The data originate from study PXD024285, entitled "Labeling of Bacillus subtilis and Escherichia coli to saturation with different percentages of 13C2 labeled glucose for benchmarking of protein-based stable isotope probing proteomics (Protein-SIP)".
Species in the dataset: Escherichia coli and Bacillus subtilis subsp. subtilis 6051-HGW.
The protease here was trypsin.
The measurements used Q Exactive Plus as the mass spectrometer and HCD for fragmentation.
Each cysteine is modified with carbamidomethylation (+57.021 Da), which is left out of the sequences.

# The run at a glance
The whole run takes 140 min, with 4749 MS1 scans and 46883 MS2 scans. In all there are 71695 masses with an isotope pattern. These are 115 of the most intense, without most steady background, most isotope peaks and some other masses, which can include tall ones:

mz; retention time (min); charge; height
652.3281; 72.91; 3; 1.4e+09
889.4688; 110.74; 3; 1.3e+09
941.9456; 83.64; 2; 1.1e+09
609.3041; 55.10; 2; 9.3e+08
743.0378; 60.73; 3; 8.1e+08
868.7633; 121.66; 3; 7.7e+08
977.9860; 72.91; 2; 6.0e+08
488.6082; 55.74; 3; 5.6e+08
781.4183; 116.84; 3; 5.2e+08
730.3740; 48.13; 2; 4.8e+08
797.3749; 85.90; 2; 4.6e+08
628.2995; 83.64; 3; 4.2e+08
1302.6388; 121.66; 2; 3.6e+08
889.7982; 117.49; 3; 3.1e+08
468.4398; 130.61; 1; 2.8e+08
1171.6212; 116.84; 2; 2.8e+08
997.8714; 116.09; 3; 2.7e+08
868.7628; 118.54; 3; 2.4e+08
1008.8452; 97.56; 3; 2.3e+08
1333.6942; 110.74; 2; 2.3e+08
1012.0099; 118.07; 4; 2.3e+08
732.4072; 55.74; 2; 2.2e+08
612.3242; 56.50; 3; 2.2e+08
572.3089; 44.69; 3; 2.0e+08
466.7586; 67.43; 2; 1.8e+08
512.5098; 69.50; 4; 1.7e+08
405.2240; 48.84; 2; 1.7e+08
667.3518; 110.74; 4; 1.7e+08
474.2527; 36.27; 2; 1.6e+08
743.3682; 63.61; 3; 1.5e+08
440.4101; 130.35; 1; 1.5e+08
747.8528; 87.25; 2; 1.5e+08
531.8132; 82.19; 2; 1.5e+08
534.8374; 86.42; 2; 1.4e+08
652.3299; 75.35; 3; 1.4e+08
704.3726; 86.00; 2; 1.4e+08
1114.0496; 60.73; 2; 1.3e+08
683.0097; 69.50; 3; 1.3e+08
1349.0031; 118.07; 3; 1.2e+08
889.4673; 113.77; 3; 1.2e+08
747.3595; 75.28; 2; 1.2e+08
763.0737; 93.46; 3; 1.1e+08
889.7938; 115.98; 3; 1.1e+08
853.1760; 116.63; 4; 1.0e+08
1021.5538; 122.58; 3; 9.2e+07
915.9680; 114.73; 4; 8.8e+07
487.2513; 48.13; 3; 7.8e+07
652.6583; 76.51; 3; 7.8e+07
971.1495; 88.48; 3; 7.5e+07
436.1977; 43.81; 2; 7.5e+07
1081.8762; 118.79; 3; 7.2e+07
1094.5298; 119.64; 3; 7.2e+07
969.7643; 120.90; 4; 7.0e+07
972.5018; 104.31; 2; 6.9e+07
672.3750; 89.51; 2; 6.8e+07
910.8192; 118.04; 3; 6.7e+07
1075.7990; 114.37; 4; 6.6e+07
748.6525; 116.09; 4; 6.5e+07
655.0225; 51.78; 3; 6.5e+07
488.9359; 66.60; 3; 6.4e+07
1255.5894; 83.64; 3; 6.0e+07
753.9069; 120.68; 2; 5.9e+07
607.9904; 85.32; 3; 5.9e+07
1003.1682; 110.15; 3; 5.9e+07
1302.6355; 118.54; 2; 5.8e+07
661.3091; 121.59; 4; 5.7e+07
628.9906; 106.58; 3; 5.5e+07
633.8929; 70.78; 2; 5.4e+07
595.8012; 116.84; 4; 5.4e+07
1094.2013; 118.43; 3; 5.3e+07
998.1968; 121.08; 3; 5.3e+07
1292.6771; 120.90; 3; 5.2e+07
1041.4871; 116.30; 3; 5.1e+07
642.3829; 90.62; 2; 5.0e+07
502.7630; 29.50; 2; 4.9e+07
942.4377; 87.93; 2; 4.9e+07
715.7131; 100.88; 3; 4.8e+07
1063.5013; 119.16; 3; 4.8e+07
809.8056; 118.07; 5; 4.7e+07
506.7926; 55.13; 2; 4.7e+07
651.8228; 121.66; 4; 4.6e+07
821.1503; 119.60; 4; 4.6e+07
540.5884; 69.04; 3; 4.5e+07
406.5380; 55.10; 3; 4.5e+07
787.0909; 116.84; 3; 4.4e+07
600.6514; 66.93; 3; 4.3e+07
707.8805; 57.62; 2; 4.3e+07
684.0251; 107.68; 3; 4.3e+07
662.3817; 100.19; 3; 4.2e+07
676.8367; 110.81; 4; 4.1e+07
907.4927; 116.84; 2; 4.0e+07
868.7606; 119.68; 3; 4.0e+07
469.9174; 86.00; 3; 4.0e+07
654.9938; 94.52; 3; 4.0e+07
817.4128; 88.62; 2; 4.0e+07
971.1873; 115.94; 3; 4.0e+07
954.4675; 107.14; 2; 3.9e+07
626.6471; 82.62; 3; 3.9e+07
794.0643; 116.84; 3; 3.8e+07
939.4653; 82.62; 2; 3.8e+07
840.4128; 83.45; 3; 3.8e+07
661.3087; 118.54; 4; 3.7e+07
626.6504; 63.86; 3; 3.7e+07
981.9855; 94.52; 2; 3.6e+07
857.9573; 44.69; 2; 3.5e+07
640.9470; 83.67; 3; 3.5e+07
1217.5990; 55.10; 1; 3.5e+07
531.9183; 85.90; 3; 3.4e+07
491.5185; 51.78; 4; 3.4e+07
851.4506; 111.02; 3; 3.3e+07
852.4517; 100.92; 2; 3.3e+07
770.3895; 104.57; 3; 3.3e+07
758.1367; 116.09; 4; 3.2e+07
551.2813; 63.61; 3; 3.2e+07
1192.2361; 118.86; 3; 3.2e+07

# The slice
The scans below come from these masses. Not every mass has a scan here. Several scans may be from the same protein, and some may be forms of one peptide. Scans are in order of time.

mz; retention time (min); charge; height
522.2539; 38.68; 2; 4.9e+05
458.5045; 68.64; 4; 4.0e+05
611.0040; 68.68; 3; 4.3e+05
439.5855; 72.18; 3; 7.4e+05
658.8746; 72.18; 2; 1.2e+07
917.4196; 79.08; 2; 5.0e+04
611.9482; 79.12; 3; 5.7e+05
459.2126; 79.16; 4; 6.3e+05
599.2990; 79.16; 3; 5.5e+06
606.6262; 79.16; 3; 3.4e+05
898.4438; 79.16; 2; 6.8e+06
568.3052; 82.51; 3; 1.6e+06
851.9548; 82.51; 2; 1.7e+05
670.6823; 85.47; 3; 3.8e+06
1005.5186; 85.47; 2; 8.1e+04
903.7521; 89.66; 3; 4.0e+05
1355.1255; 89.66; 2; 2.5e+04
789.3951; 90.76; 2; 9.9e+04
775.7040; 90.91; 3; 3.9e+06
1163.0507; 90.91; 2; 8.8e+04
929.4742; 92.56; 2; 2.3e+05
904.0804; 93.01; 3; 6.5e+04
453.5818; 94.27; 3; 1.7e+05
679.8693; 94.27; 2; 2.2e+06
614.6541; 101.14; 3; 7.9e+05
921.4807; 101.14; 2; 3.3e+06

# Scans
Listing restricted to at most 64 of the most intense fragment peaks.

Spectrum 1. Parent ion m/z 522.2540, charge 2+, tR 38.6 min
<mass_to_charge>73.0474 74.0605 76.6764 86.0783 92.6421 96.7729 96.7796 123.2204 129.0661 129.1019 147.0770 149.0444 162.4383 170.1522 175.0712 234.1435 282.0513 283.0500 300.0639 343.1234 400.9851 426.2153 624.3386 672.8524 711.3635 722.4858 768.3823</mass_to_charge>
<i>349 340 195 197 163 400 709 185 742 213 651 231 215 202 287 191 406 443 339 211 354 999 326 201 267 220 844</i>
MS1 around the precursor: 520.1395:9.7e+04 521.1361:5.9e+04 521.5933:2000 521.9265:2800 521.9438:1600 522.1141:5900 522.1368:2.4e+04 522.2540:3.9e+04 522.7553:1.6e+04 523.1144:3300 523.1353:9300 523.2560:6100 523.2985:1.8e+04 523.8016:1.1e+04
Ion assignments: 234.1435 y(2) +SK | 624.3386 y(5) +YNL | 711.3635 y(6) +S | 768.3823 y(7) +G | 175.0712 b(2) +SS | 129.1019 y(1)-H2O | 426.2153 y(8)-H2O^2+ | 147.0770 a(2) | 74.0605 imm. T
Assignment: SSTGSYNLSK
Confidence: 99%
Source protein: Amidase enhancer (lytB, Q02113)

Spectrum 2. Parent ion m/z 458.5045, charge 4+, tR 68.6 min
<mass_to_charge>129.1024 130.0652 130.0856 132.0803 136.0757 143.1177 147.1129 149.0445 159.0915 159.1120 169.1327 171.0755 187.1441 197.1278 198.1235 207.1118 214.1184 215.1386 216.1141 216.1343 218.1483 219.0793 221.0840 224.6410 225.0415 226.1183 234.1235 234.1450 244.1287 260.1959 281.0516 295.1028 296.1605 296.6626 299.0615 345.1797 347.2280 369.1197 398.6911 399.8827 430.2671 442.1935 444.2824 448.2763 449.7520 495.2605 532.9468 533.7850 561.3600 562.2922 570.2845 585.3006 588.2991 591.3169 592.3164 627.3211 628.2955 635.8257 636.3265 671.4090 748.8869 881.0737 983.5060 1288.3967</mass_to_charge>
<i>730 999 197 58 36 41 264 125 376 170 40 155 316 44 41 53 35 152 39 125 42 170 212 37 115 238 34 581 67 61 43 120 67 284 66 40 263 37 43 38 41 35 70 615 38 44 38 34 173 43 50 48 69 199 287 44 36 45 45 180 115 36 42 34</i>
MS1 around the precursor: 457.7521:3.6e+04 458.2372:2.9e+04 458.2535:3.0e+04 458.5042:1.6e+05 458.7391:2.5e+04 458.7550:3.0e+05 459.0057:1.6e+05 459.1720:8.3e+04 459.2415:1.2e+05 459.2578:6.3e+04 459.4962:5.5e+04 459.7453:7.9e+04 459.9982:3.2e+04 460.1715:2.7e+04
Ion assignments: 147.1129 y(1) +K | 234.1450 y(2) +S | 347.2280 y(3) +L | 448.2763 y(4) +T | 224.6410 y(4)^2+ | 561.3600 y(5) +L | 244.1287 b(2) +KD | 345.1797 b(3) +T | 588.2991 b(5) +KD | 983.5060 b(9) | 585.3006 b(10)^2+ +W | 635.8257 b(11)^2+ +T | 129.1024 y(1)-H2O | 130.0856 y(1)-NH3 | 430.2671 y(4)-H2O | 226.1183 b(2)-H2O | 570.2845 b(5)-H2O | 398.6911 b(7)-NH3^2+ | 216.1343 a(2) | 159.0915 imm. W | 636.3265 b(11)^2+ iso1
Assignment: KDTKDPQIGWTLTLSK
Confidence: 99%
Source protein: Amidase enhancer (lytB, Q02113)

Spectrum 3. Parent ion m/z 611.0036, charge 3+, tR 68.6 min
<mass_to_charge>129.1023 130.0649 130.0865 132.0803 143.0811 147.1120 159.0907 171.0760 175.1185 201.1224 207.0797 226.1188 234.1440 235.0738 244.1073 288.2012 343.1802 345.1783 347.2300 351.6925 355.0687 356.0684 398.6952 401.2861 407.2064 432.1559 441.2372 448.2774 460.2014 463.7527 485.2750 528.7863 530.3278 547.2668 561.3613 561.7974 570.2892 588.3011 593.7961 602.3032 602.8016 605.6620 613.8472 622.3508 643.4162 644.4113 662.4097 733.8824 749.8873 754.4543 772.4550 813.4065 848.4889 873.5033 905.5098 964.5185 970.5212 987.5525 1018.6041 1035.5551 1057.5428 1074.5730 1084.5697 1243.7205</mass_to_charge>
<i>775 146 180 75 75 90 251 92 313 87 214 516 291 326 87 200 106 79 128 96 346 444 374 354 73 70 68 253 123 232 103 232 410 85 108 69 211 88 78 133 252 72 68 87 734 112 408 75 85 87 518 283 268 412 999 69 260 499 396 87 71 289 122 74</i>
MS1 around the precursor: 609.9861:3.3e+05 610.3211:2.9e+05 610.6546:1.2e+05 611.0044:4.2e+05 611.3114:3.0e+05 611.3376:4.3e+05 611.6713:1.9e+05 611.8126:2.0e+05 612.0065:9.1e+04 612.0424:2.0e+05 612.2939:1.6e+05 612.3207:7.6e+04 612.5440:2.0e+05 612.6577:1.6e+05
The same neutral mass as scan 2, at another charge and at about the same time. Shared peaks include that scan's b(3), b(5), y(1), y(2), y(3), y(4) and y(5).
Ion assignments: 147.1120 y(1) +K | 234.1440 y(2) +S | 347.2300 y(3) +L | 448.2774 y(4) +T | 561.3613 y(5) +L | 662.4097 y(6) +T | 848.4889 y(7) +W | 905.5098 y(8) +G | 1018.6041 y(9) +I | 1243.7205 y(11) +PQ | 622.3508 y(11)^2+ | 345.1783 b(3) +KDT | 588.3011 b(5) +KD | 343.1802 b(6)^2+ +P | 813.4065 b(7) +Q | 407.2064 b(7)^2+ | 463.7527 b(8)^2+ +I | 129.1023 y(1)-H2O | 130.0865 y(1)-NH3 | 613.8472 y(11)-NH3^2+ | 226.1188 b(2)-H2O | 570.2892 b(5)-H2O | 398.6952 b(7)-NH3^2+ | 733.8824 b(13)-H2O^2+ | 460.2014 int(DTKD) | 159.0907 imm. W
Assignment: KDTKDPQIGWTLTLSK
Confidence: 99%
Source protein: Amidase enhancer (lytB, Q02113)
Likely also present: M(ox)SNTELELLR/2 at m/z 611.31, with 175.1185 y(1) | 235.0738 b(2) | 288.2012 y(2) | 401.2861 y(3) | 530.3278 y(4) | 643.4162 y(5) | 772.4550 y(6) | 873.5033 y(7) | 987.5525 y(8)

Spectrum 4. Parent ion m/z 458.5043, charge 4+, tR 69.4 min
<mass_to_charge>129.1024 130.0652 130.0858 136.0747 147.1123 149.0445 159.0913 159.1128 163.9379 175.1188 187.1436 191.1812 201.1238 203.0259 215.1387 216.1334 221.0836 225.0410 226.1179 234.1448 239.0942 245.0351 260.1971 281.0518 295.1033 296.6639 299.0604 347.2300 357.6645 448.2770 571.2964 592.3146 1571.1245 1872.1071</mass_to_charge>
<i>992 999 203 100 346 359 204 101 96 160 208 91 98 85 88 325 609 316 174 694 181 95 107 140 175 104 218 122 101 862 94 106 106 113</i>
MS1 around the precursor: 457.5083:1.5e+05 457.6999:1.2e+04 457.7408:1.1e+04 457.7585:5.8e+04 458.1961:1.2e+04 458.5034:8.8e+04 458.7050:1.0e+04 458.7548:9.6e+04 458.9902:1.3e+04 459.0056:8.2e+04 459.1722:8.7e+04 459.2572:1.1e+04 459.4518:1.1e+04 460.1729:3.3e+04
Same precursor as scan 2. Shared peaks include scan 2's y(1), y(2), y(3) and y(4).
Ion assignments: 147.1123 y(1) +K | 234.1448 y(2) +S | 347.2300 y(3) +L | 448.2770 y(4) +T | 129.1024 y(1)-H2O | 130.0858 y(1)-NH3 | 226.1179 b(2)-H2O | 216.1334 a(2) | 159.0913 imm. W
Assignment: KDTKDPQIGWTLTLSK
Confidence: 90%
Source protein: Amidase enhancer (lytB, Q02113)

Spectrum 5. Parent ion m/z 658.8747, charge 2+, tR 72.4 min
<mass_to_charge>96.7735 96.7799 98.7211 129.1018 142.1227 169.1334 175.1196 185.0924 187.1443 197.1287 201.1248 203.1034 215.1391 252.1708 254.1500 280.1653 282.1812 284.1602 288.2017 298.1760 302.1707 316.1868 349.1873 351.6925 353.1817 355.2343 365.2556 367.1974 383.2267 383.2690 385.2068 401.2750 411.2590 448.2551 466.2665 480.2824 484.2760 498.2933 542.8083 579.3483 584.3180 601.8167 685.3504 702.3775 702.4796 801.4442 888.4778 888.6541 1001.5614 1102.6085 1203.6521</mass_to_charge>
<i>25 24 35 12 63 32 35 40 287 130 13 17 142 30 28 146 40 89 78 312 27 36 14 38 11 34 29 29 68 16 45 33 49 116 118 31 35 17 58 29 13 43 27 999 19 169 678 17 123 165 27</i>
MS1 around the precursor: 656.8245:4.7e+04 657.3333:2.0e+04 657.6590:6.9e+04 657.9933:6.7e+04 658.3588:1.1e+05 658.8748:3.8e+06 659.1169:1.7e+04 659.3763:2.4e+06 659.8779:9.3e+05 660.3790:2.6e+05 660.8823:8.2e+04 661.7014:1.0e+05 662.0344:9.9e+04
Ion assignments: 175.1196 y(1) +R | 288.2017 y(2) +L | 702.3775 y(6) | 351.6925 y(6)^2+ | 801.4442 y(7) +V | 888.4778 y(8) +S | 1001.5614 y(9) +I | 1102.6085 y(10) +T | 1203.6521 y(11) +T | 215.1391 b(2) +IT | 316.1868 b(3) +T | 685.3504 y(6)-NH3 | 542.8083 y(10)-H2O^2+ | 197.1287 b(2)-H2O | 298.1760 b(3)-H2O | 411.2590 b(4)-H2O | 498.2933 b(5)-H2O | 187.1443 a(2) | 185.0924 int(TT-H2O) | 201.1248 int(IS) | 203.1034 int(TT) | 284.1602 int(SVP) | 302.1707 int(TIS) | 385.2068 int(SVPT)
Assignment: ITTISVPTSELR
Confidence: 99%
Source protein: Amidase enhancer (lytB, Q02113)

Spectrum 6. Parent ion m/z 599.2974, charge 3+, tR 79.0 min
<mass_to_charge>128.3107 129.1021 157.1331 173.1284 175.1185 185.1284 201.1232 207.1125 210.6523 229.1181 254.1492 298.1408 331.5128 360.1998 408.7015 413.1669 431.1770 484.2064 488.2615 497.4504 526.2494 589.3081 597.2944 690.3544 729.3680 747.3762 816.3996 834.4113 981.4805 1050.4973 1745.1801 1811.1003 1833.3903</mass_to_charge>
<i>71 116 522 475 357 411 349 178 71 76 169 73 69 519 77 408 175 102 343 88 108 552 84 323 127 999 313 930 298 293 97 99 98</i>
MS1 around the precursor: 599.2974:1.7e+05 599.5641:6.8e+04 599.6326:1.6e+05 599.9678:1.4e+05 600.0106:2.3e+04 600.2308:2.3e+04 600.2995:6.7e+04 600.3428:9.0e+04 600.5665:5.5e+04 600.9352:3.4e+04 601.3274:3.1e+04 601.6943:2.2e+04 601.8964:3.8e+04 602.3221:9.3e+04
Ion assignments: 175.1185 y(1) +R | 360.1998 y(3) +GQ | 488.2615 y(4) +Q | 589.3081 y(5) +T | 690.3544 y(6) +T | 747.3762 y(7) +G | 834.4113 y(8) +S | 981.4805 y(9) +F | 185.1284 b(2) +IA | 729.3680 y(7)-H2O | 816.3996 y(8)-H2O | 408.7015 y(8)-H2O^2+ | 1050.4973 y(10)-H2O | 526.2494 y(10)-NH3^2+ | 254.1492 b(3)-H2O | 597.2944 b(6)-H2O | 157.1331 a(2) | 173.1284 int(SI-CO) | 201.1232 int(SI) | 229.1181 int(ID) | 431.1770 int(SIDD)
Assignment: IASIDDLSFSGTTQGQR
Confidence: 99%
Source protein: Amidase enhancer (lytB, Q02113)

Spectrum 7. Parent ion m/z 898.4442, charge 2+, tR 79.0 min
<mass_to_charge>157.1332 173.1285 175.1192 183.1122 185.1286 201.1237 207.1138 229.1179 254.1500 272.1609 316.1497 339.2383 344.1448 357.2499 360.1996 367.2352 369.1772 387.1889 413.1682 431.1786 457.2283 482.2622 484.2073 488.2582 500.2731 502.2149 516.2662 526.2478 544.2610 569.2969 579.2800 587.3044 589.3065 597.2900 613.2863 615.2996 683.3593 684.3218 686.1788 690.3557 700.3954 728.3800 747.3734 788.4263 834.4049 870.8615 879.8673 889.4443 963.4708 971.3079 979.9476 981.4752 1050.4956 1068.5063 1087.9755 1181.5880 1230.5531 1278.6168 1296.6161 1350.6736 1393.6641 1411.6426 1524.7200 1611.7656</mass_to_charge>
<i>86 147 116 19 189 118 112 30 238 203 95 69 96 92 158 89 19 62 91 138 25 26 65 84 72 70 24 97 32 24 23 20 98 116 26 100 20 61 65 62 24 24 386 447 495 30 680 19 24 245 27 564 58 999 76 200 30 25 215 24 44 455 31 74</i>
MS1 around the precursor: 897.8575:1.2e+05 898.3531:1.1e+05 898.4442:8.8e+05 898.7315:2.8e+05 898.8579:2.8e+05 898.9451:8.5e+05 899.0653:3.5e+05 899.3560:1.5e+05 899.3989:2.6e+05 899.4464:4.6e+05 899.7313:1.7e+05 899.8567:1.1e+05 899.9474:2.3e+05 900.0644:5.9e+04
Same neutral mass as scan 6, in a different charge state and at about the same time. The peaks in common include that scan's y(1), y(3), y(4), y(5), y(6), y(7), y(8) and y(9).
Ion assignments: 175.1192 y(1) +R | 360.1996 y(3) +GQ | 488.2582 y(4) +Q | 589.3065 y(5) +T | 690.3557 y(6) +T | 747.3734 y(7) +G | 834.4049 y(8) +S | 981.4752 y(9) +F | 1068.5063 y(10) +S | 1181.5880 y(11) +L | 1296.6161 y(12) +D | 1411.6426 y(13) +D | 1524.7200 y(14) +I | 1611.7656 y(15) +S | 185.1286 b(2) +IA | 272.1609 b(3) +S | 500.2731 b(5) +ID | 615.2996 b(6) +D | 728.3800 b(7) +L | 963.4708 y(9)-H2O | 1050.4956 y(10)-H2O | 526.2478 y(10)-NH3^2+ | 1278.6168 y(12)-H2O | 254.1500 b(3)-H2O | 367.2352 b(4)-H2O | 482.2622 b(5)-H2O | 597.2900 b(6)-H2O | 157.1332 a(2) | 587.3044 a(6) | 889.4443 precursor-H2O^2+ | 173.1285 int(SI-CO) | 183.1122 int(SI-H2O) | 201.1237 int(SI) | 229.1179 int(ID) | 316.1497 int(SID) | 344.1448 int(IDD) | 387.1889 int(ASID) | 431.1786 int(SIDD) | 457.2283 int(IDDL)
Assignment: IASIDDLSFSGTTQGQR
Confidence: 99%
Source protein: Amidase enhancer (lytB, Q02113)

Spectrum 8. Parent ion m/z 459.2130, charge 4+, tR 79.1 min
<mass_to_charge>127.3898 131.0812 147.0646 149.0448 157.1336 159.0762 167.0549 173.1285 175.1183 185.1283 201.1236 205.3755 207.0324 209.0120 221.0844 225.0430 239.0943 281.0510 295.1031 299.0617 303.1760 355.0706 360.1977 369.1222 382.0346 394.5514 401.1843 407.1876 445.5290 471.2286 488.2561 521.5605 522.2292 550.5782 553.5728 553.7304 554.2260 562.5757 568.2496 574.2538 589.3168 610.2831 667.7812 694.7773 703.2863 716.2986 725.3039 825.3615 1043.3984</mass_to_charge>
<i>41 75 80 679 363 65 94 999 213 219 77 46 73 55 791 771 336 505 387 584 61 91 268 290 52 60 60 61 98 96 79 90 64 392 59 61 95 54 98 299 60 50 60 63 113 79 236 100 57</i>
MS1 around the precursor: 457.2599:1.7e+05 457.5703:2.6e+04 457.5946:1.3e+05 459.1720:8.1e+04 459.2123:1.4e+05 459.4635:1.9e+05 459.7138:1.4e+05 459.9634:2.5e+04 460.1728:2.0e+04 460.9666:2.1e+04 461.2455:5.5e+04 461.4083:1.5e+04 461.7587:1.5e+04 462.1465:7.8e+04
Ion assignments: no assignments
Assignment: unknown

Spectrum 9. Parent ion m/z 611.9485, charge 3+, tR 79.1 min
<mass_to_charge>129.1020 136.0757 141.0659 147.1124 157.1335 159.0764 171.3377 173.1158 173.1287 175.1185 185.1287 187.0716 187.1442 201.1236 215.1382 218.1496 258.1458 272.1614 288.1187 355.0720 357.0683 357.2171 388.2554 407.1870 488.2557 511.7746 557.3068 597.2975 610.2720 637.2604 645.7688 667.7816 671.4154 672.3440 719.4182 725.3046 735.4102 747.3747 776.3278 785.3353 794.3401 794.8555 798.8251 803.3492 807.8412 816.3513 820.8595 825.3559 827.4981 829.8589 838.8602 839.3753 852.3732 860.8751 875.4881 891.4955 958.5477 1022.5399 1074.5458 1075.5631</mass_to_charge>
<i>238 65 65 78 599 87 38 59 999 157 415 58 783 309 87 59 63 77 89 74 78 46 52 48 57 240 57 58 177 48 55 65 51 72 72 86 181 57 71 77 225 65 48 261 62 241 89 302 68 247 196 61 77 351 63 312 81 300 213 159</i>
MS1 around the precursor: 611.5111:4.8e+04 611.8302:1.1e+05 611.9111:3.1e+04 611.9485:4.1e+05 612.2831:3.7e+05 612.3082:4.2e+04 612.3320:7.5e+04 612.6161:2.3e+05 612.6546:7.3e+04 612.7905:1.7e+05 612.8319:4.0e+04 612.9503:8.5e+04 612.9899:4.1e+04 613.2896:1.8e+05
Against scan 7, this peptide measures about 37.95 Da heavier. Shared peaks include scan 7's b(2), b(3), y(1), y(4) and y(7).
Ion assignments: 175.1185 y(1) +R | 488.2557 y(4) +QGQ | 747.3747 y(7) +GTT | 667.7816 y(12)^2+ | 725.3046 y(13)^2+ +D | 825.3559 y(15)^2+ +SI | 860.8751 y(16)^2+ +A | 185.1287 b(2) +IA | 272.1614 b(3) +S | 672.3440 y(6)-H2O | 816.3513 y(15)-H2O^2+ | 852.3732 y(16)-NH3^2+ | 157.1335 a(2)
Assignment: IASIDDLSFSGTTQGQR plus a calcium ion in place of two protons (+37.947 Da), site not determined
Confidence: 90%
Source protein: Amidase enhancer (lytB, Q02113)

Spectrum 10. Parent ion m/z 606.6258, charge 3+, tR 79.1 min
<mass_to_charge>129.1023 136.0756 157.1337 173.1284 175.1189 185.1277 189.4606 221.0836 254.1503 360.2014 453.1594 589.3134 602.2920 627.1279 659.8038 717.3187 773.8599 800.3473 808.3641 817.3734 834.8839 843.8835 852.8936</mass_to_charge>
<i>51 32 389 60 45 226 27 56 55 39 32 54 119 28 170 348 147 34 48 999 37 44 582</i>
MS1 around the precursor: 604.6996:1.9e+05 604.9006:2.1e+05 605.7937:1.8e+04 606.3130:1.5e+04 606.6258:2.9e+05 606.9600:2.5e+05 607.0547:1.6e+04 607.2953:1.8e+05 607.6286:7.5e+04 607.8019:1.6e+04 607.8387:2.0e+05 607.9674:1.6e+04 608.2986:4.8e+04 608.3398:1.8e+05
Compared with scan 7, this peptide measures about 21.98 Da heavier. Recurring here: that scan's b(2), y(1), y(3) and y(5).
Ion assignments: 175.1189 y(1) +R | 360.2014 y(3) +GQ | 589.3134 y(5) +TQ | 659.8038 y(12)^2+ | 717.3187 y(13)^2+ +D | 773.8599 y(14)^2+ +I | 817.3734 y(15)^2+ +S | 852.8936 y(16)^2+ +A | 185.1277 b(2) +IA | 808.3641 y(15)-H2O^2+ | 843.8835 y(16)-H2O^2+ | 254.1503 b(3)-H2O | 157.1337 a(2) | 453.1594 int(SIDD(na))
Assignment: IASIDDLSFSGTTQGQR with a sodium ion in place of a proton (+21.982 Da) (unlocalised)
Confidence: 90%
Source protein: Amidase enhancer (lytB, Q02113)

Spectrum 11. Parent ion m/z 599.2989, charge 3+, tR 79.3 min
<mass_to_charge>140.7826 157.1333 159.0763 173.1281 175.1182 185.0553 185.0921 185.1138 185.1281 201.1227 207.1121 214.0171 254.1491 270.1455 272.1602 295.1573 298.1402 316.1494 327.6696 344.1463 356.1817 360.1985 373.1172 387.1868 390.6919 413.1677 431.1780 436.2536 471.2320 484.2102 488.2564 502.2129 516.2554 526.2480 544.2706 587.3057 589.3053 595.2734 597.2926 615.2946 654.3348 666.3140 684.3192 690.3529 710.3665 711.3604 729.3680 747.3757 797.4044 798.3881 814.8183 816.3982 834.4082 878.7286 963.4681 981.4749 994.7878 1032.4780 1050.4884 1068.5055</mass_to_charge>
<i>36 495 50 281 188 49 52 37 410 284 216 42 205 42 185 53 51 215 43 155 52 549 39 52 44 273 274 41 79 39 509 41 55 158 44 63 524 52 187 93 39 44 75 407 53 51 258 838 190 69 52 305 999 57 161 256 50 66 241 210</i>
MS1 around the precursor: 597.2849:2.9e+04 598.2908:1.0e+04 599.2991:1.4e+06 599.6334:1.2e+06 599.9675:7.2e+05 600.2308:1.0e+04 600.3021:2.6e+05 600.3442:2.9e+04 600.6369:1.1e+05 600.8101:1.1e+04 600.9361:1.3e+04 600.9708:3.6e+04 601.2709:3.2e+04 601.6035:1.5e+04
Same neutral mass as scan 7, at another charge and at about the same time. Shared peaks include that scan's y(3), y(4), y(5), y(6), y(7), y(8), y(9) and y(10).
Ion assignments: 175.1182 y(1) +R | 360.1985 y(3) +GQ | 488.2564 y(4) +Q | 589.3053 y(5) +T | 295.1573 y(5)^2+ | 690.3529 y(6) +T | 747.3757 y(7) +G | 834.4082 y(8) +S | 981.4749 y(9) +F | 1068.5055 y(10) +S | 185.1281 b(2) +IA | 272.1602 b(3) +S | 615.2946 b(6) +IDD | 471.2320 y(4)-NH3 | 729.3680 y(7)-H2O | 816.3982 y(8)-H2O | 963.4681 y(9)-H2O | 1050.4884 y(10)-H2O | 526.2480 y(10)-NH3^2+ | 254.1491 b(3)-H2O | 597.2926 b(6)-H2O | 710.3665 b(7)-H2O | 797.4044 b(8)-H2O | 157.1333 a(2) | 587.3057 a(6) | 159.0763 int(AS) | 173.1281 int(SI-CO) | 201.1227 int(SI) | 298.1402 int(SID-H2O) | 316.1494 int(SID) | 344.1463 int(IDD) | 387.1868 int(ASID) | 431.1780 int(SIDD)
Assignment: IASIDDLSFSGTTQGQR
Confidence: 99%
Source protein: Amidase enhancer (lytB, Q02113)

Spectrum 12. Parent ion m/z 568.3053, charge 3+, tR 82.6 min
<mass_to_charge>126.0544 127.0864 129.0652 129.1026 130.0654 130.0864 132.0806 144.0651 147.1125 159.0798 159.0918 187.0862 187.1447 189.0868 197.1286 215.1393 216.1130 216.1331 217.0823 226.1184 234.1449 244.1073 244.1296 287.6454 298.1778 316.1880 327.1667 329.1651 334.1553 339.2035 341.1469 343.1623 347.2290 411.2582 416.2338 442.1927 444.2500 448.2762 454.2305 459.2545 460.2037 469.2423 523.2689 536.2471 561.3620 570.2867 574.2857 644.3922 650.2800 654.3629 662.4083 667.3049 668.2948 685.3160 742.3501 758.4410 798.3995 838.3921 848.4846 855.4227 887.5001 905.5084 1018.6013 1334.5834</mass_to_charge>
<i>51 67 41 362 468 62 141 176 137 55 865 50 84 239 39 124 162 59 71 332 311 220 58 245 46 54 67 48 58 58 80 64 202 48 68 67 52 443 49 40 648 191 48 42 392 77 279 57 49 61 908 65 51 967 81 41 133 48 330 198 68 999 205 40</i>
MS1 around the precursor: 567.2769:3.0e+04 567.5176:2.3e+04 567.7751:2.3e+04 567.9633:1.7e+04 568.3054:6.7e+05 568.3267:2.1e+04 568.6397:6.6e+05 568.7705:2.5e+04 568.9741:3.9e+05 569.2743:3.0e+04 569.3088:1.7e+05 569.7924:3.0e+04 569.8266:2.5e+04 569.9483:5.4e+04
Relative to scan 4, the neutral mass is about 128.09 Da lighter. The peaks in common include scan 4's y(1), y(2), y(3) and y(4).
Ion assignments: 147.1125 y(1) +K | 234.1449 y(2) +S | 347.2290 y(3) +L | 448.2762 y(4) +T | 561.3620 y(5) +L | 662.4083 y(6) +T | 848.4846 y(7) +W | 905.5084 y(8) +G | 1018.6013 y(9) +I | 217.0823 b(2) +DT | 460.2037 b(4) +KD | 685.3160 b(6) +PQ | 343.1623 b(6)^2+ | 798.3995 b(7) +I | 855.4227 b(8) +G | 129.1026 y(1)-H2O | 130.0864 y(1)-NH3 | 216.1331 y(2)-H2O | 644.3922 y(6)-H2O | 416.2338 y(7)-NH3^2+ | 887.5001 y(8)-H2O | 444.2500 y(8)-H2O^2+ | 327.1667 b(3)-H2O | 442.1927 b(4)-H2O | 667.3049 b(6)-H2O | 668.2948 b(6)-NH3 | 334.1553 b(6)-H2O^2+ | 838.3921 b(8)-NH3 | 189.0868 a(2) | 187.1447 int(TL-CO) | 197.1286 int(TL-H2O) | 215.1393 int(TL) | 216.1130 int(GW-CO) | 226.1184 int(PQ) | 244.1073 int(GW) | 244.1296 int(KD) | 298.1778 int(TLT-H2O) | 316.1880 int(TLT) | 339.2035 int(PQI) | 341.1469 int(DPQ) | 454.2305 int(DPQI) | 469.2423 int(KDPQ) | 159.0918 imm. W
Assignment: DTKDPQIGWTLTLSK
Confidence: 99%
Source protein: Amidase enhancer (lytB, Q02113)

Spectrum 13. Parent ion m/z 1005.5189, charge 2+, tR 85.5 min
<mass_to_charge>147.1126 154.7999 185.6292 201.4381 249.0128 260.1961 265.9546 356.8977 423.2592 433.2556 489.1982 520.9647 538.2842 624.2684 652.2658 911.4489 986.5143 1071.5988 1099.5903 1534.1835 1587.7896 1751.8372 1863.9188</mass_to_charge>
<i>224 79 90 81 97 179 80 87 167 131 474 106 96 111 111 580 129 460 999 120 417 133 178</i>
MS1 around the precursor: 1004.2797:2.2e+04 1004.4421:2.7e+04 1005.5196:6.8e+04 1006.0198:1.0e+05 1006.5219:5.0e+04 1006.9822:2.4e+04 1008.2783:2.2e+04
Ion assignments: 147.1126 y(1) +K | 260.1961 y(2) +L | 423.2592 y(3) +Y | 538.2842 y(4) +D | 911.4489 y(7) +PFE | 433.2556 b(3) +YIR | 986.5143 b(8) | 1099.5903 b(9) +I | 1587.7896 b(13) | 1863.9188 b(15) +YL | 1071.5988 a(9) | 489.1982 int(PFED)
Assignment: YIRPVNENIPFEDYLK
Confidence: 90%
Source protein: Amidase enhancer (lytB, Q02113)

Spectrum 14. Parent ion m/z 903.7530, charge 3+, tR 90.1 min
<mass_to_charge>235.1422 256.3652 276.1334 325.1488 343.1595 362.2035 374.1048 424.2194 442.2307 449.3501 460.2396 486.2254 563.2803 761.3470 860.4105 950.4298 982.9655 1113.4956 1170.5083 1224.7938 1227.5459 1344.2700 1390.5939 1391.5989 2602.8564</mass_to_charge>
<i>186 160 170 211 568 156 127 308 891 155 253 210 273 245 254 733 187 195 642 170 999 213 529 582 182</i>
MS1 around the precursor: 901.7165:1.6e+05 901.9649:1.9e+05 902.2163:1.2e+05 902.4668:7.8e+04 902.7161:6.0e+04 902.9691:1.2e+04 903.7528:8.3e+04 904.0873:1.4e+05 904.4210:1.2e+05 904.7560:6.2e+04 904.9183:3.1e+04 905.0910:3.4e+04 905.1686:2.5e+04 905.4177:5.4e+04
Ion assignments: 362.2035 y(3) +TNK | 563.2803 y(5) +SN | 950.4298 y(8) +SWN | 1113.4956 y(9) +Y | 1170.5083 y(10) +G | 1227.5459 y(11) +G | 1390.5939 y(12) +Y | 460.2396 b(5) | 343.1595 b(4)-H2O | 442.2307 b(5)-H2O | 276.1334 int(FQ) | 1391.5989 y(12) iso1
Assignment: TGTTVPDTTAFQVYGGYSWNSNTNK
Confidence: 90%
Source protein: Amidase enhancer (lytB, Q02113)

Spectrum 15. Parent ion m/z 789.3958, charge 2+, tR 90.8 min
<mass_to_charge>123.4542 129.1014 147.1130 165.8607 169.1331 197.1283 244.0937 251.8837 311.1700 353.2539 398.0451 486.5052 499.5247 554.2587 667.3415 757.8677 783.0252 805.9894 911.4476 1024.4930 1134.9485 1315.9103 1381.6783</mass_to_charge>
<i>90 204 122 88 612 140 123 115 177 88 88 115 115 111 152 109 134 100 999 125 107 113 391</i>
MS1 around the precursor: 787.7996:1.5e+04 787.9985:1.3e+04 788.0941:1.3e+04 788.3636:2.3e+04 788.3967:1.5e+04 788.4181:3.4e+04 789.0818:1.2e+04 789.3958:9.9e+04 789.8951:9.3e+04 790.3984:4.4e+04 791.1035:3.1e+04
Compared with scan 13, the neutral mass is about 432.25 Da lighter. Recurring here: that scan's y(1). Shifted by that mass: that scan's b(8) to 554.2587 (b(5) here), b(9) to 667.3415 (b(6) here).
Ion assignments: 147.1130 y(1) +K | 1381.6783 y(11) | 197.1283 b(2) +PV | 311.1700 b(3) +N | 554.2587 b(5) +EN | 667.3415 b(6) +I | 129.1014 y(1)-H2O | 169.1331 a(2) | 244.0937 int(NE)
Assignment: PVNENIPFEDYLK
Confidence: 99%
Source protein: Amidase enhancer (lytB, Q02113)

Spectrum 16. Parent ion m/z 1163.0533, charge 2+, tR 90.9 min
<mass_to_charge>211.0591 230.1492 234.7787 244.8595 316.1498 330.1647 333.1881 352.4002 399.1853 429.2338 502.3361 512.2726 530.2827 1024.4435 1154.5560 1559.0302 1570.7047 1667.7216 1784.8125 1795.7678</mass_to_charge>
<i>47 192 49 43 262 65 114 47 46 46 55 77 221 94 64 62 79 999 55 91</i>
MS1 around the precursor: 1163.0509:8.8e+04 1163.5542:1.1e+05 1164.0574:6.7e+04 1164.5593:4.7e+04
Ion assignments: 333.1881 y(3) +SAR | 1024.4435 y(10) | 1667.7216 y(15) | 316.1498 b(3) +SLD | 429.2338 b(4) +L | 530.2827 b(5) +T | 512.2726 b(5)-H2O | 1154.5560 precursor-NH3^2+ | 230.1492 int(TK) | 330.1647 int(DLT)
Assignment: SLDLTKPSSWWSSATETDSAR
Confidence: 90%
Source protein: Amidase enhancer (lytB, Q02113)

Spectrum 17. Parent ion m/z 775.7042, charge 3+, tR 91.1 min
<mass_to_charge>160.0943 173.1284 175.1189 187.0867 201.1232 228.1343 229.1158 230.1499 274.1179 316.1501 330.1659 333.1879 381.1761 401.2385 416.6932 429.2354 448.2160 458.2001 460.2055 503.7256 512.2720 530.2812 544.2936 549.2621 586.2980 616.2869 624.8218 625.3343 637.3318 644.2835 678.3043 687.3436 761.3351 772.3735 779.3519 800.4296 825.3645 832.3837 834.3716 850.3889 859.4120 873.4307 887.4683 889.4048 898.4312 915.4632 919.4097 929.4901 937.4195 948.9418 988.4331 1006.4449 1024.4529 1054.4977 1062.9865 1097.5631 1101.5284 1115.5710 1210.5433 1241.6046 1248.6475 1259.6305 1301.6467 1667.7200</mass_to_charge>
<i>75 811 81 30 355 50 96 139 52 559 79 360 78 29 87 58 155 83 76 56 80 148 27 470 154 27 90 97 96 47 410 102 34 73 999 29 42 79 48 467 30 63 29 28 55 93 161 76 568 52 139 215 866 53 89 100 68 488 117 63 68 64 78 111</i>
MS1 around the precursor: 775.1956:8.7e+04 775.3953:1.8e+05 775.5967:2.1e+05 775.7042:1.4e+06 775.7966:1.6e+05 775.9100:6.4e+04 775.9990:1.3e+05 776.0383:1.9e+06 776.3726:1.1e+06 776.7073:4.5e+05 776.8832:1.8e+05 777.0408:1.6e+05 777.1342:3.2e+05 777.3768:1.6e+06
The same neutral mass as scan 16, in a different charge state and at about the same time. Recurring here: scan 16's b(3), b(4), b(5), y(3), y(10) and y(15).
Ion assignments: 175.1189 y(1) +R | 333.1879 y(3) +SA | 448.2160 y(4) +D | 549.2621 y(5) +T | 678.3043 y(6) +E | 779.3519 y(7) +T | 850.3889 y(8) +A | 937.4195 y(9) +S | 1024.4529 y(10) +S | 1667.7200 y(15) | 834.3716 y(15)^2+ | 948.9418 y(17)^2+ +TK | 1062.9865 y(19)^2+ +DL | 201.1232 b(2) +SL | 316.1501 b(3) +D | 429.2354 b(4) +L | 530.2812 b(5) +T | 929.4901 b(9) | 1115.5710 b(10) +W | 1301.6467 b(11) +W | 761.3351 y(7)-H2O | 381.1761 y(7)-H2O^2+ | 832.3837 y(8)-H2O | 416.6932 y(8)-H2O^2+ | 919.4097 y(9)-H2O | 460.2055 y(9)-H2O^2+ | 1006.4449 y(10)-H2O | 503.7256 y(10)-H2O^2+ | 825.3645 y(15)-H2O^2+ | 889.4048 y(16)-H2O^2+ | 512.2720 b(5)-H2O | 1097.5631 b(10)-H2O | 173.1284 a(2) | 401.2385 a(4) | 229.1158 int(LD) | 230.1499 int(TK) | 274.1179 int(SW) | 330.1659 int(DLT) | 458.2001 int(PSSW) | 644.2835 int(PSSWW)
Assignment: SLDLTKPSSWWSSATETDSAR
Confidence: 99%
Source protein: Amidase enhancer (lytB, Q02113)

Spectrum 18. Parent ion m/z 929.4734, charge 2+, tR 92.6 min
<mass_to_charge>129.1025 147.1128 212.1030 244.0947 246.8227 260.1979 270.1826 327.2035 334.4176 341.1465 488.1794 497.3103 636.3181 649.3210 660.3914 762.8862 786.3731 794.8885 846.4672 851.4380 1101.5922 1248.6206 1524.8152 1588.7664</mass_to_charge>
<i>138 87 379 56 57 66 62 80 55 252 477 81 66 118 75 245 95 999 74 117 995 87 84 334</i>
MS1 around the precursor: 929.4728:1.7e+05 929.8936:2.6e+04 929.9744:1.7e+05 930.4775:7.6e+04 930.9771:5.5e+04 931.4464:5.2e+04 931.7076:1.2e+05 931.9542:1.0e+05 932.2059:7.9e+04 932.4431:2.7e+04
Ion assignments: 147.1128 y(1) +K | 260.1979 y(2) +L | 660.3914 y(6) | 846.4672 y(7) +W | 1101.5922 y(10) +PAS | 1248.6206 y(11) +M(ox) | 1588.7664 y(14) +PNE | 794.8885 y(14)^2+ | 851.4380 y(15)^2+ +I | 270.1826 b(3) +GVI | 762.8862 y(14)-CH4SO^2+ | 786.3731 y(14)-NH3^2+ | 129.1025 a(2) | 212.1030 int(PN) | 244.0947 int(NE) | 341.1465 int(PNE) | 488.1794 int(PNEM(ox))
Assignment: GVIPNEM(ox)PASWSLEALK
Confidence: 99%
Source protein: Amidase enhancer (lytB, Q02113)

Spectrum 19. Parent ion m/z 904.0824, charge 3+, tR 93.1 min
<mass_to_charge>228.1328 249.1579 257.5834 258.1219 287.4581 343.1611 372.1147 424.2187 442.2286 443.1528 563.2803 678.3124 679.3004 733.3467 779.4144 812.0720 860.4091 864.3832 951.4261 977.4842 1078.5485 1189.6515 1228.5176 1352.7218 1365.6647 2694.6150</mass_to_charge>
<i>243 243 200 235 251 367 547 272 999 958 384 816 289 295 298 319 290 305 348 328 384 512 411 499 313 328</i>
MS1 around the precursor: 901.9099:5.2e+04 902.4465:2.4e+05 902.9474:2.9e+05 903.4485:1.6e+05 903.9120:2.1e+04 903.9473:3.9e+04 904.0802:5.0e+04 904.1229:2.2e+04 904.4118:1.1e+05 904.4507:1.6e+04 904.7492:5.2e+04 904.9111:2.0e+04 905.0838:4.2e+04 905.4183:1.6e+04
Against scan 14, this peptide measures about 0.99 Da heavier. Shared peaks include scan 14's y(5). Moved by the same mass: that scan's y(8) to 951.4261, y(11) to 1228.5176.
Ion assignments: 563.2803 y(5) | 678.3124 y(6) +N(deam) | 864.3832 y(7) +W | 951.4261 y(8) +S | 1228.5176 y(11) +GGY | 343.1611 b(4)-H2O | 442.2286 b(5)-H2O
Assignment: TGTTVPDTTAFQVYGGYSWN(deam)SNTNK
Confidence: 60%
Source protein: Amidase enhancer (lytB, Q02113), if the peptide is right

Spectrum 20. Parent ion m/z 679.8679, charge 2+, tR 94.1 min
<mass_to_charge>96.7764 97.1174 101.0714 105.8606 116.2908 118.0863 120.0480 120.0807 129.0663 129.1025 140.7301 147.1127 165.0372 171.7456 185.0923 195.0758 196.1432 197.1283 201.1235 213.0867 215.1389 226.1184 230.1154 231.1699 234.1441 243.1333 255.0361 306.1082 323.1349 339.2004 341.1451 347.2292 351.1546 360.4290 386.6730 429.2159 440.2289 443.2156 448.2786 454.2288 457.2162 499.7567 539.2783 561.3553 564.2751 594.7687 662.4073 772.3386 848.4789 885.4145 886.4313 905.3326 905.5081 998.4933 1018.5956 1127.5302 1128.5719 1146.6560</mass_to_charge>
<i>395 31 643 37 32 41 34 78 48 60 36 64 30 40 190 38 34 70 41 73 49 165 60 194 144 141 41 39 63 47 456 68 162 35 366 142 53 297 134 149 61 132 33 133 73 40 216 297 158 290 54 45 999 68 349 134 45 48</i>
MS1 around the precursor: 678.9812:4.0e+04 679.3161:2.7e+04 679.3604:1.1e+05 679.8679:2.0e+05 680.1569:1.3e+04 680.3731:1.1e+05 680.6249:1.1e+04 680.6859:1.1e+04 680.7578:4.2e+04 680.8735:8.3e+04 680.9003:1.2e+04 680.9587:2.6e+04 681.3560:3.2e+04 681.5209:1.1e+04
Relative to scan 12, this peptide measures about 344.17 Da lighter. Shared peaks include scan 12's y(2), y(3), y(4), y(5), y(6), y(7), y(8) and y(9). Moved by the same mass: scan 12's b(6) to 341.1451 (b(3) here), b(7) to 454.2288 (b(4) here).
Ion assignments: 147.1127 y(1) +K | 234.1441 y(2) +S | 347.2292 y(3) +L | 448.2786 y(4) +T | 561.3553 y(5) +L | 662.4073 y(6) +T | 848.4789 y(7) +W | 905.5081 y(8) +G | 1018.5956 y(9) +I | 1146.6560 y(10) +Q | 213.0867 b(2) +DP | 341.1451 b(3) +Q | 454.2288 b(4) +I | 129.1025 y(1)-H2O | 195.0758 b(2)-H2O | 323.1349 b(3)-H2O | 185.0923 a(2) | 197.1283 int(TL-H2O) | 201.1235 int(LS) | 215.1389 int(TL) | 226.1184 int(PQ) | 339.2004 int(PQI) | 101.0714 imm. Q
Assignment: DPQIGWTLTLSK
Confidence: 99%
Source protein: Amidase enhancer (lytB, Q02113)

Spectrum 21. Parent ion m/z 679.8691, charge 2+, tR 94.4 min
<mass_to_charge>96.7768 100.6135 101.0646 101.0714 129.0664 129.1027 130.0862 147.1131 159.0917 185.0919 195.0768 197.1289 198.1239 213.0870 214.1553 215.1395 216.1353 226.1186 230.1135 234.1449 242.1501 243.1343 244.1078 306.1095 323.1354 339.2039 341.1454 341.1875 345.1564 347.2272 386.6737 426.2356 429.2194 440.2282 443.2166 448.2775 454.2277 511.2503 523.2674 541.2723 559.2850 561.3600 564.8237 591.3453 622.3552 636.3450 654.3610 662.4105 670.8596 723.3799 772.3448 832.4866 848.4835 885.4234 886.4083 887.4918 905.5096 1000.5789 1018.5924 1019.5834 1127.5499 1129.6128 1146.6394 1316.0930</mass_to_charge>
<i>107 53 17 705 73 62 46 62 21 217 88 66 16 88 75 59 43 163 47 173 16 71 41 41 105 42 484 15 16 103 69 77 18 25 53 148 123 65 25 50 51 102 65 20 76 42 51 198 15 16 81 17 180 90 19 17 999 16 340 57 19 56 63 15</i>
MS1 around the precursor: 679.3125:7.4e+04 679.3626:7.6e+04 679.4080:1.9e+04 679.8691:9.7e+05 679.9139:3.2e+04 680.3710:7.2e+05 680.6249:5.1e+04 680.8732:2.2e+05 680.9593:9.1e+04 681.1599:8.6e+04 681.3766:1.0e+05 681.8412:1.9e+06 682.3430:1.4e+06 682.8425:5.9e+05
The same precursor as scan 20 and at about the same time. The peaks in common include scan 20's y(2), y(3), y(4), y(5), y(6), y(7), y(8) and y(9).
Ion assignments: 147.1131 y(1) +K | 234.1449 y(2) +S | 347.2272 y(3) +L | 448.2775 y(4) +T | 561.3600 y(5) +L | 662.4105 y(6) +T | 848.4835 y(7) +W | 905.5096 y(8) +G | 1018.5924 y(9) +I | 622.3552 y(11)^2+ +PQ | 213.0870 b(2) +DP | 341.1454 b(3) +Q | 454.2277 b(4) +I | 511.2503 b(5) +G | 129.1027 y(1)-H2O | 130.0862 y(1)-NH3 | 216.1353 y(2)-H2O | 887.4918 y(8)-H2O | 1000.5789 y(9)-H2O | 564.8237 y(10)-H2O^2+ | 195.0768 b(2)-H2O | 323.1354 b(3)-H2O | 185.0919 a(2) | 426.2356 a(4) | 670.8596 precursor-H2O^2+ | 197.1289 int(TL-H2O) | 198.1239 int(PQ-CO) | 214.1553 int(QI-CO) | 215.1395 int(TL) | 226.1186 int(PQ) | 242.1501 int(QI) | 244.1078 int(GW) | 339.2039 int(PQI) | 345.1564 int(GWT) | 101.0714 imm. Q | 159.0917 imm. W
Assignment: DPQIGWTLTLSK
Confidence: 99%
Source protein: Amidase enhancer (lytB, Q02113)

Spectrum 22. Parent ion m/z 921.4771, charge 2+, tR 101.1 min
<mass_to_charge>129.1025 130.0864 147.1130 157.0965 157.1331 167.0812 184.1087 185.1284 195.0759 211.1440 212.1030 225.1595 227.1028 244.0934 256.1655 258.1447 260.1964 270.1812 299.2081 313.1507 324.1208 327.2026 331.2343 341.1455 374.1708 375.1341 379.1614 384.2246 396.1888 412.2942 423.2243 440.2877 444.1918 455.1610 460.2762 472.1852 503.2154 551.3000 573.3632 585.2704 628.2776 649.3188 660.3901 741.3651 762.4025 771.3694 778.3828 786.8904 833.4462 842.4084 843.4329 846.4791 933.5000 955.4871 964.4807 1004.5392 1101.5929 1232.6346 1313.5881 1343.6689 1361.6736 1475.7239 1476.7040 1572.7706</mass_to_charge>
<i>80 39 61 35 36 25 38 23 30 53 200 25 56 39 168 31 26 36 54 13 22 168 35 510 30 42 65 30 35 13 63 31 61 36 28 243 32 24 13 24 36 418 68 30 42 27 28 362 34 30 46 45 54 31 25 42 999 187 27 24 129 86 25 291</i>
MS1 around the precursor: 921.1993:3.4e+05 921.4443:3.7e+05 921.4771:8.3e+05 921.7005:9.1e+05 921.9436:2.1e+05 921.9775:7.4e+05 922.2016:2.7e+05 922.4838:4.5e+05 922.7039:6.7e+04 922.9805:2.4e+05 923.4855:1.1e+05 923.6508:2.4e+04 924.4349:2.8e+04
Compared with scan 18, this peptide measures about 15.99 Da lighter. Shared peaks include scan 18's b(3), y(1), y(2), y(6), y(7) and y(10). Shifted by that mass, divided by the ion's charge: scan 18's y(11) to 1232.6346, y(14) to 1572.7706, y(14)^2+ to 786.8904, y(15)^2+ to 843.4329.
Ion assignments: 147.1130 y(1) +K | 260.1964 y(2) +L | 331.2343 y(3) +A | 460.2762 y(4) +E | 573.3632 y(5) +L | 660.3901 y(6) +S | 846.4791 y(7) +W | 933.5000 y(8) +S | 1004.5392 y(9) +A | 1101.5929 y(10) +P | 551.3000 y(10)^2+ | 1232.6346 y(11) +M | 1361.6736 y(12) +E | 1475.7239 y(13) +N | 1572.7706 y(14) +P | 786.8904 y(14)^2+ | 843.4329 y(15)^2+ +I | 157.0965 b(2) +GV | 270.1812 b(3) +I | 741.3651 b(7) | 130.0864 y(1)-NH3 | 1343.6689 y(12)-H2O | 778.3828 y(14)-NH3^2+ | 129.1025 a(2) | 157.1331 int(AL-CO) | 184.1087 int(PN-CO) | 185.1284 int(AL) | 211.1440 int(IP) | 212.1030 int(PN) | 244.0934 int(NE) | 341.1455 int(PNE) | 375.1341 int(NEM) | 472.1852 int(PNEM)
Assignment: GVIPNEMPASWSLEALK
Confidence: 99%
Source protein: Amidase enhancer (lytB, Q02113)
Likely also present: AALAIGADGVM(ox)AEVHPDPSVALSDSAQQMAIPEFEK/4 at m/z 921.20, with 256.1655 b(3) | 327.2026 b(4) | 423.2243 y(3) | 440.2877 b(5) | 649.3188 y(5) | 762.4025 y(6) | 964.4807 y(8)

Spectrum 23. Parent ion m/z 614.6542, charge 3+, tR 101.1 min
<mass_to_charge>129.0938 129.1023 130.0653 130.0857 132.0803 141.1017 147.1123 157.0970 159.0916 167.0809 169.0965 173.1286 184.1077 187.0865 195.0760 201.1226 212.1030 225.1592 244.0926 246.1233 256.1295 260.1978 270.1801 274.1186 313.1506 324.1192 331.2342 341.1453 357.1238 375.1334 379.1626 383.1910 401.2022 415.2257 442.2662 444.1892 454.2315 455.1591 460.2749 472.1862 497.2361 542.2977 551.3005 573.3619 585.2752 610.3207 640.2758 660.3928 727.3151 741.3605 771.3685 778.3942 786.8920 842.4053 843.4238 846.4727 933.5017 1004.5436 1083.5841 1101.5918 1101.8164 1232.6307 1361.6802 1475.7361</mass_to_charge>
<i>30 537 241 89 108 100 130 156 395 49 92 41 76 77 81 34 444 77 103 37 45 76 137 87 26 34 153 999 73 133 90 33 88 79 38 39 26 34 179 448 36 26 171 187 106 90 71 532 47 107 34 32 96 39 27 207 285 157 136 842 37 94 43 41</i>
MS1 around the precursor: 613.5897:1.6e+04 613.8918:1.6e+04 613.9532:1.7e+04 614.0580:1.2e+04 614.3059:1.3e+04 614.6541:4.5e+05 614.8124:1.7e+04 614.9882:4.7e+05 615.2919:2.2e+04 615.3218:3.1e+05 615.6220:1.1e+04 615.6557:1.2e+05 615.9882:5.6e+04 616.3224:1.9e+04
The same neutral mass as scan 22, in a different charge state and at about the same time. Recurring here: scan 22's y(9), y(10), y(10)^2+, y(11), y(12), y(13), y(14)^2+ and y(15)^2+.
Ion assignments: 147.1123 y(1) +K | 260.1978 y(2) +L | 331.2342 y(3) +A | 460.2749 y(4) +E | 573.3619 y(5) +L | 660.3928 y(6) +S | 846.4727 y(7) +W | 933.5017 y(8) +S | 1004.5436 y(9) +A | 1101.5918 y(10) +P | 551.3005 y(10)^2+ | 1232.6307 y(11) +M | 1361.6802 y(12) +E | 1475.7361 y(13) +N | 786.8920 y(14)^2+ +P | 843.4238 y(15)^2+ +I | 157.0970 b(2) +GV | 270.1801 b(3) +I | 610.3207 b(6) +PNE | 741.3605 b(7) +M | 130.0857 y(1)-NH3 | 442.2662 y(4)-H2O | 415.2257 y(7)-NH3^2+ | 1083.5841 y(10)-H2O | 542.2977 y(10)-H2O^2+ | 129.1023 a(2) | 141.1017 int(PA-CO) | 169.0965 int(PA) | 173.1286 int(SL-CO) | 184.1077 int(PN-CO) | 201.1226 int(SL) | 212.1030 int(PN) | 244.0926 int(NE) | 246.1233 int(SW-CO) | 256.1295 int(PAS) | 274.1186 int(SW) | 341.1453 int(PNE) | 357.1238 int(NEM-H2O) | 375.1334 int(NEM) | 401.2022 int(SLEA) | 454.2315 int(IPNE) | 472.1862 int(PNEM) | 640.2758 int(PNEMPA) | 159.0916 imm. W
Assignment: GVIPNEMPASWSLEALK
Confidence: 99%
Source protein: Amidase enhancer (lytB, Q02113)

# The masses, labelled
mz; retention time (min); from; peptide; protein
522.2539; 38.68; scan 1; SSTGSYNLSK; lytB
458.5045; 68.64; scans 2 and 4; KDTKDPQIGWTLTLSK; lytB
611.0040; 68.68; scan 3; KDTKDPQIGWTLTLSK; lytB
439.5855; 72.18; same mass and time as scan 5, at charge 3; ITTISVPTSELR; lytB
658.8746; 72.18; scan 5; ITTISVPTSELR; lytB
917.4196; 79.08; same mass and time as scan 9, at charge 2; IASIDDLSFSGTTQGQR + a calcium ion in place of two protons (+37.947 Da) (site open); lytB
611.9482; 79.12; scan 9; IASIDDLSFSGTTQGQR with a calcium ion in place of two protons (+37.947 Da); the site is not settled; lytB
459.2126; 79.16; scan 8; unlabelled; -
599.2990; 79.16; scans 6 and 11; IASIDDLSFSGTTQGQR; lytB
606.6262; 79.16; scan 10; IASIDDLSFSGTTQGQR plus a sodium ion in place of a proton (+21.982 Da), site not determined; lytB
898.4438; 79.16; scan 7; IASIDDLSFSGTTQGQR; lytB
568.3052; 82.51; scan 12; DTKDPQIGWTLTLSK; lytB
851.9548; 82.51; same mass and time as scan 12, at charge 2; DTKDPQIGWTLTLSK; lytB
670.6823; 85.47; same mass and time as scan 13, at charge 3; YIRPVNENIPFEDYLK; lytB
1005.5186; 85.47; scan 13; YIRPVNENIPFEDYLK; lytB
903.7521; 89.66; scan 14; TGTTVPDTTAFQVYGGYSWNSNTNK; lytB
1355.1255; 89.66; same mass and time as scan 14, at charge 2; TGTTVPDTTAFQVYGGYSWNSNTNK; lytB
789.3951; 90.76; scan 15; PVNENIPFEDYLK; lytB
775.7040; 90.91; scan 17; SLDLTKPSSWWSSATETDSAR; lytB
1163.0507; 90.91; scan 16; SLDLTKPSSWWSSATETDSAR; lytB
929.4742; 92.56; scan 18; GVIPNEM(ox)PASWSLEALK; lytB
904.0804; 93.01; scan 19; TGTTVPDTTAFQVYGGYSWN(deam)SNTNK (uncertain); lytB, if the peptide is right
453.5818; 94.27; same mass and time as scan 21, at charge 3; DPQIGWTLTLSK; lytB
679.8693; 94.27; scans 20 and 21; DPQIGWTLTLSK; lytB
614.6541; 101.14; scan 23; GVIPNEMPASWSLEALK; lytB
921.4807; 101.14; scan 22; GVIPNEMPASWSLEALK; lytB

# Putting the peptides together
- Scans 1, 2, 3, 4, 5, 6, 7, 9, 10, 11, 12, 13, 14, 15, 16, 17, 18, 20, 21, 22 and 23: 11 peptides of Amidase enhancer (lytB, Q02113). These scans cover residues 408-440, 454-478, 525-540, 547-567, 588-604 and 618-639 of its 705 residues. Scan 19 may belong here too.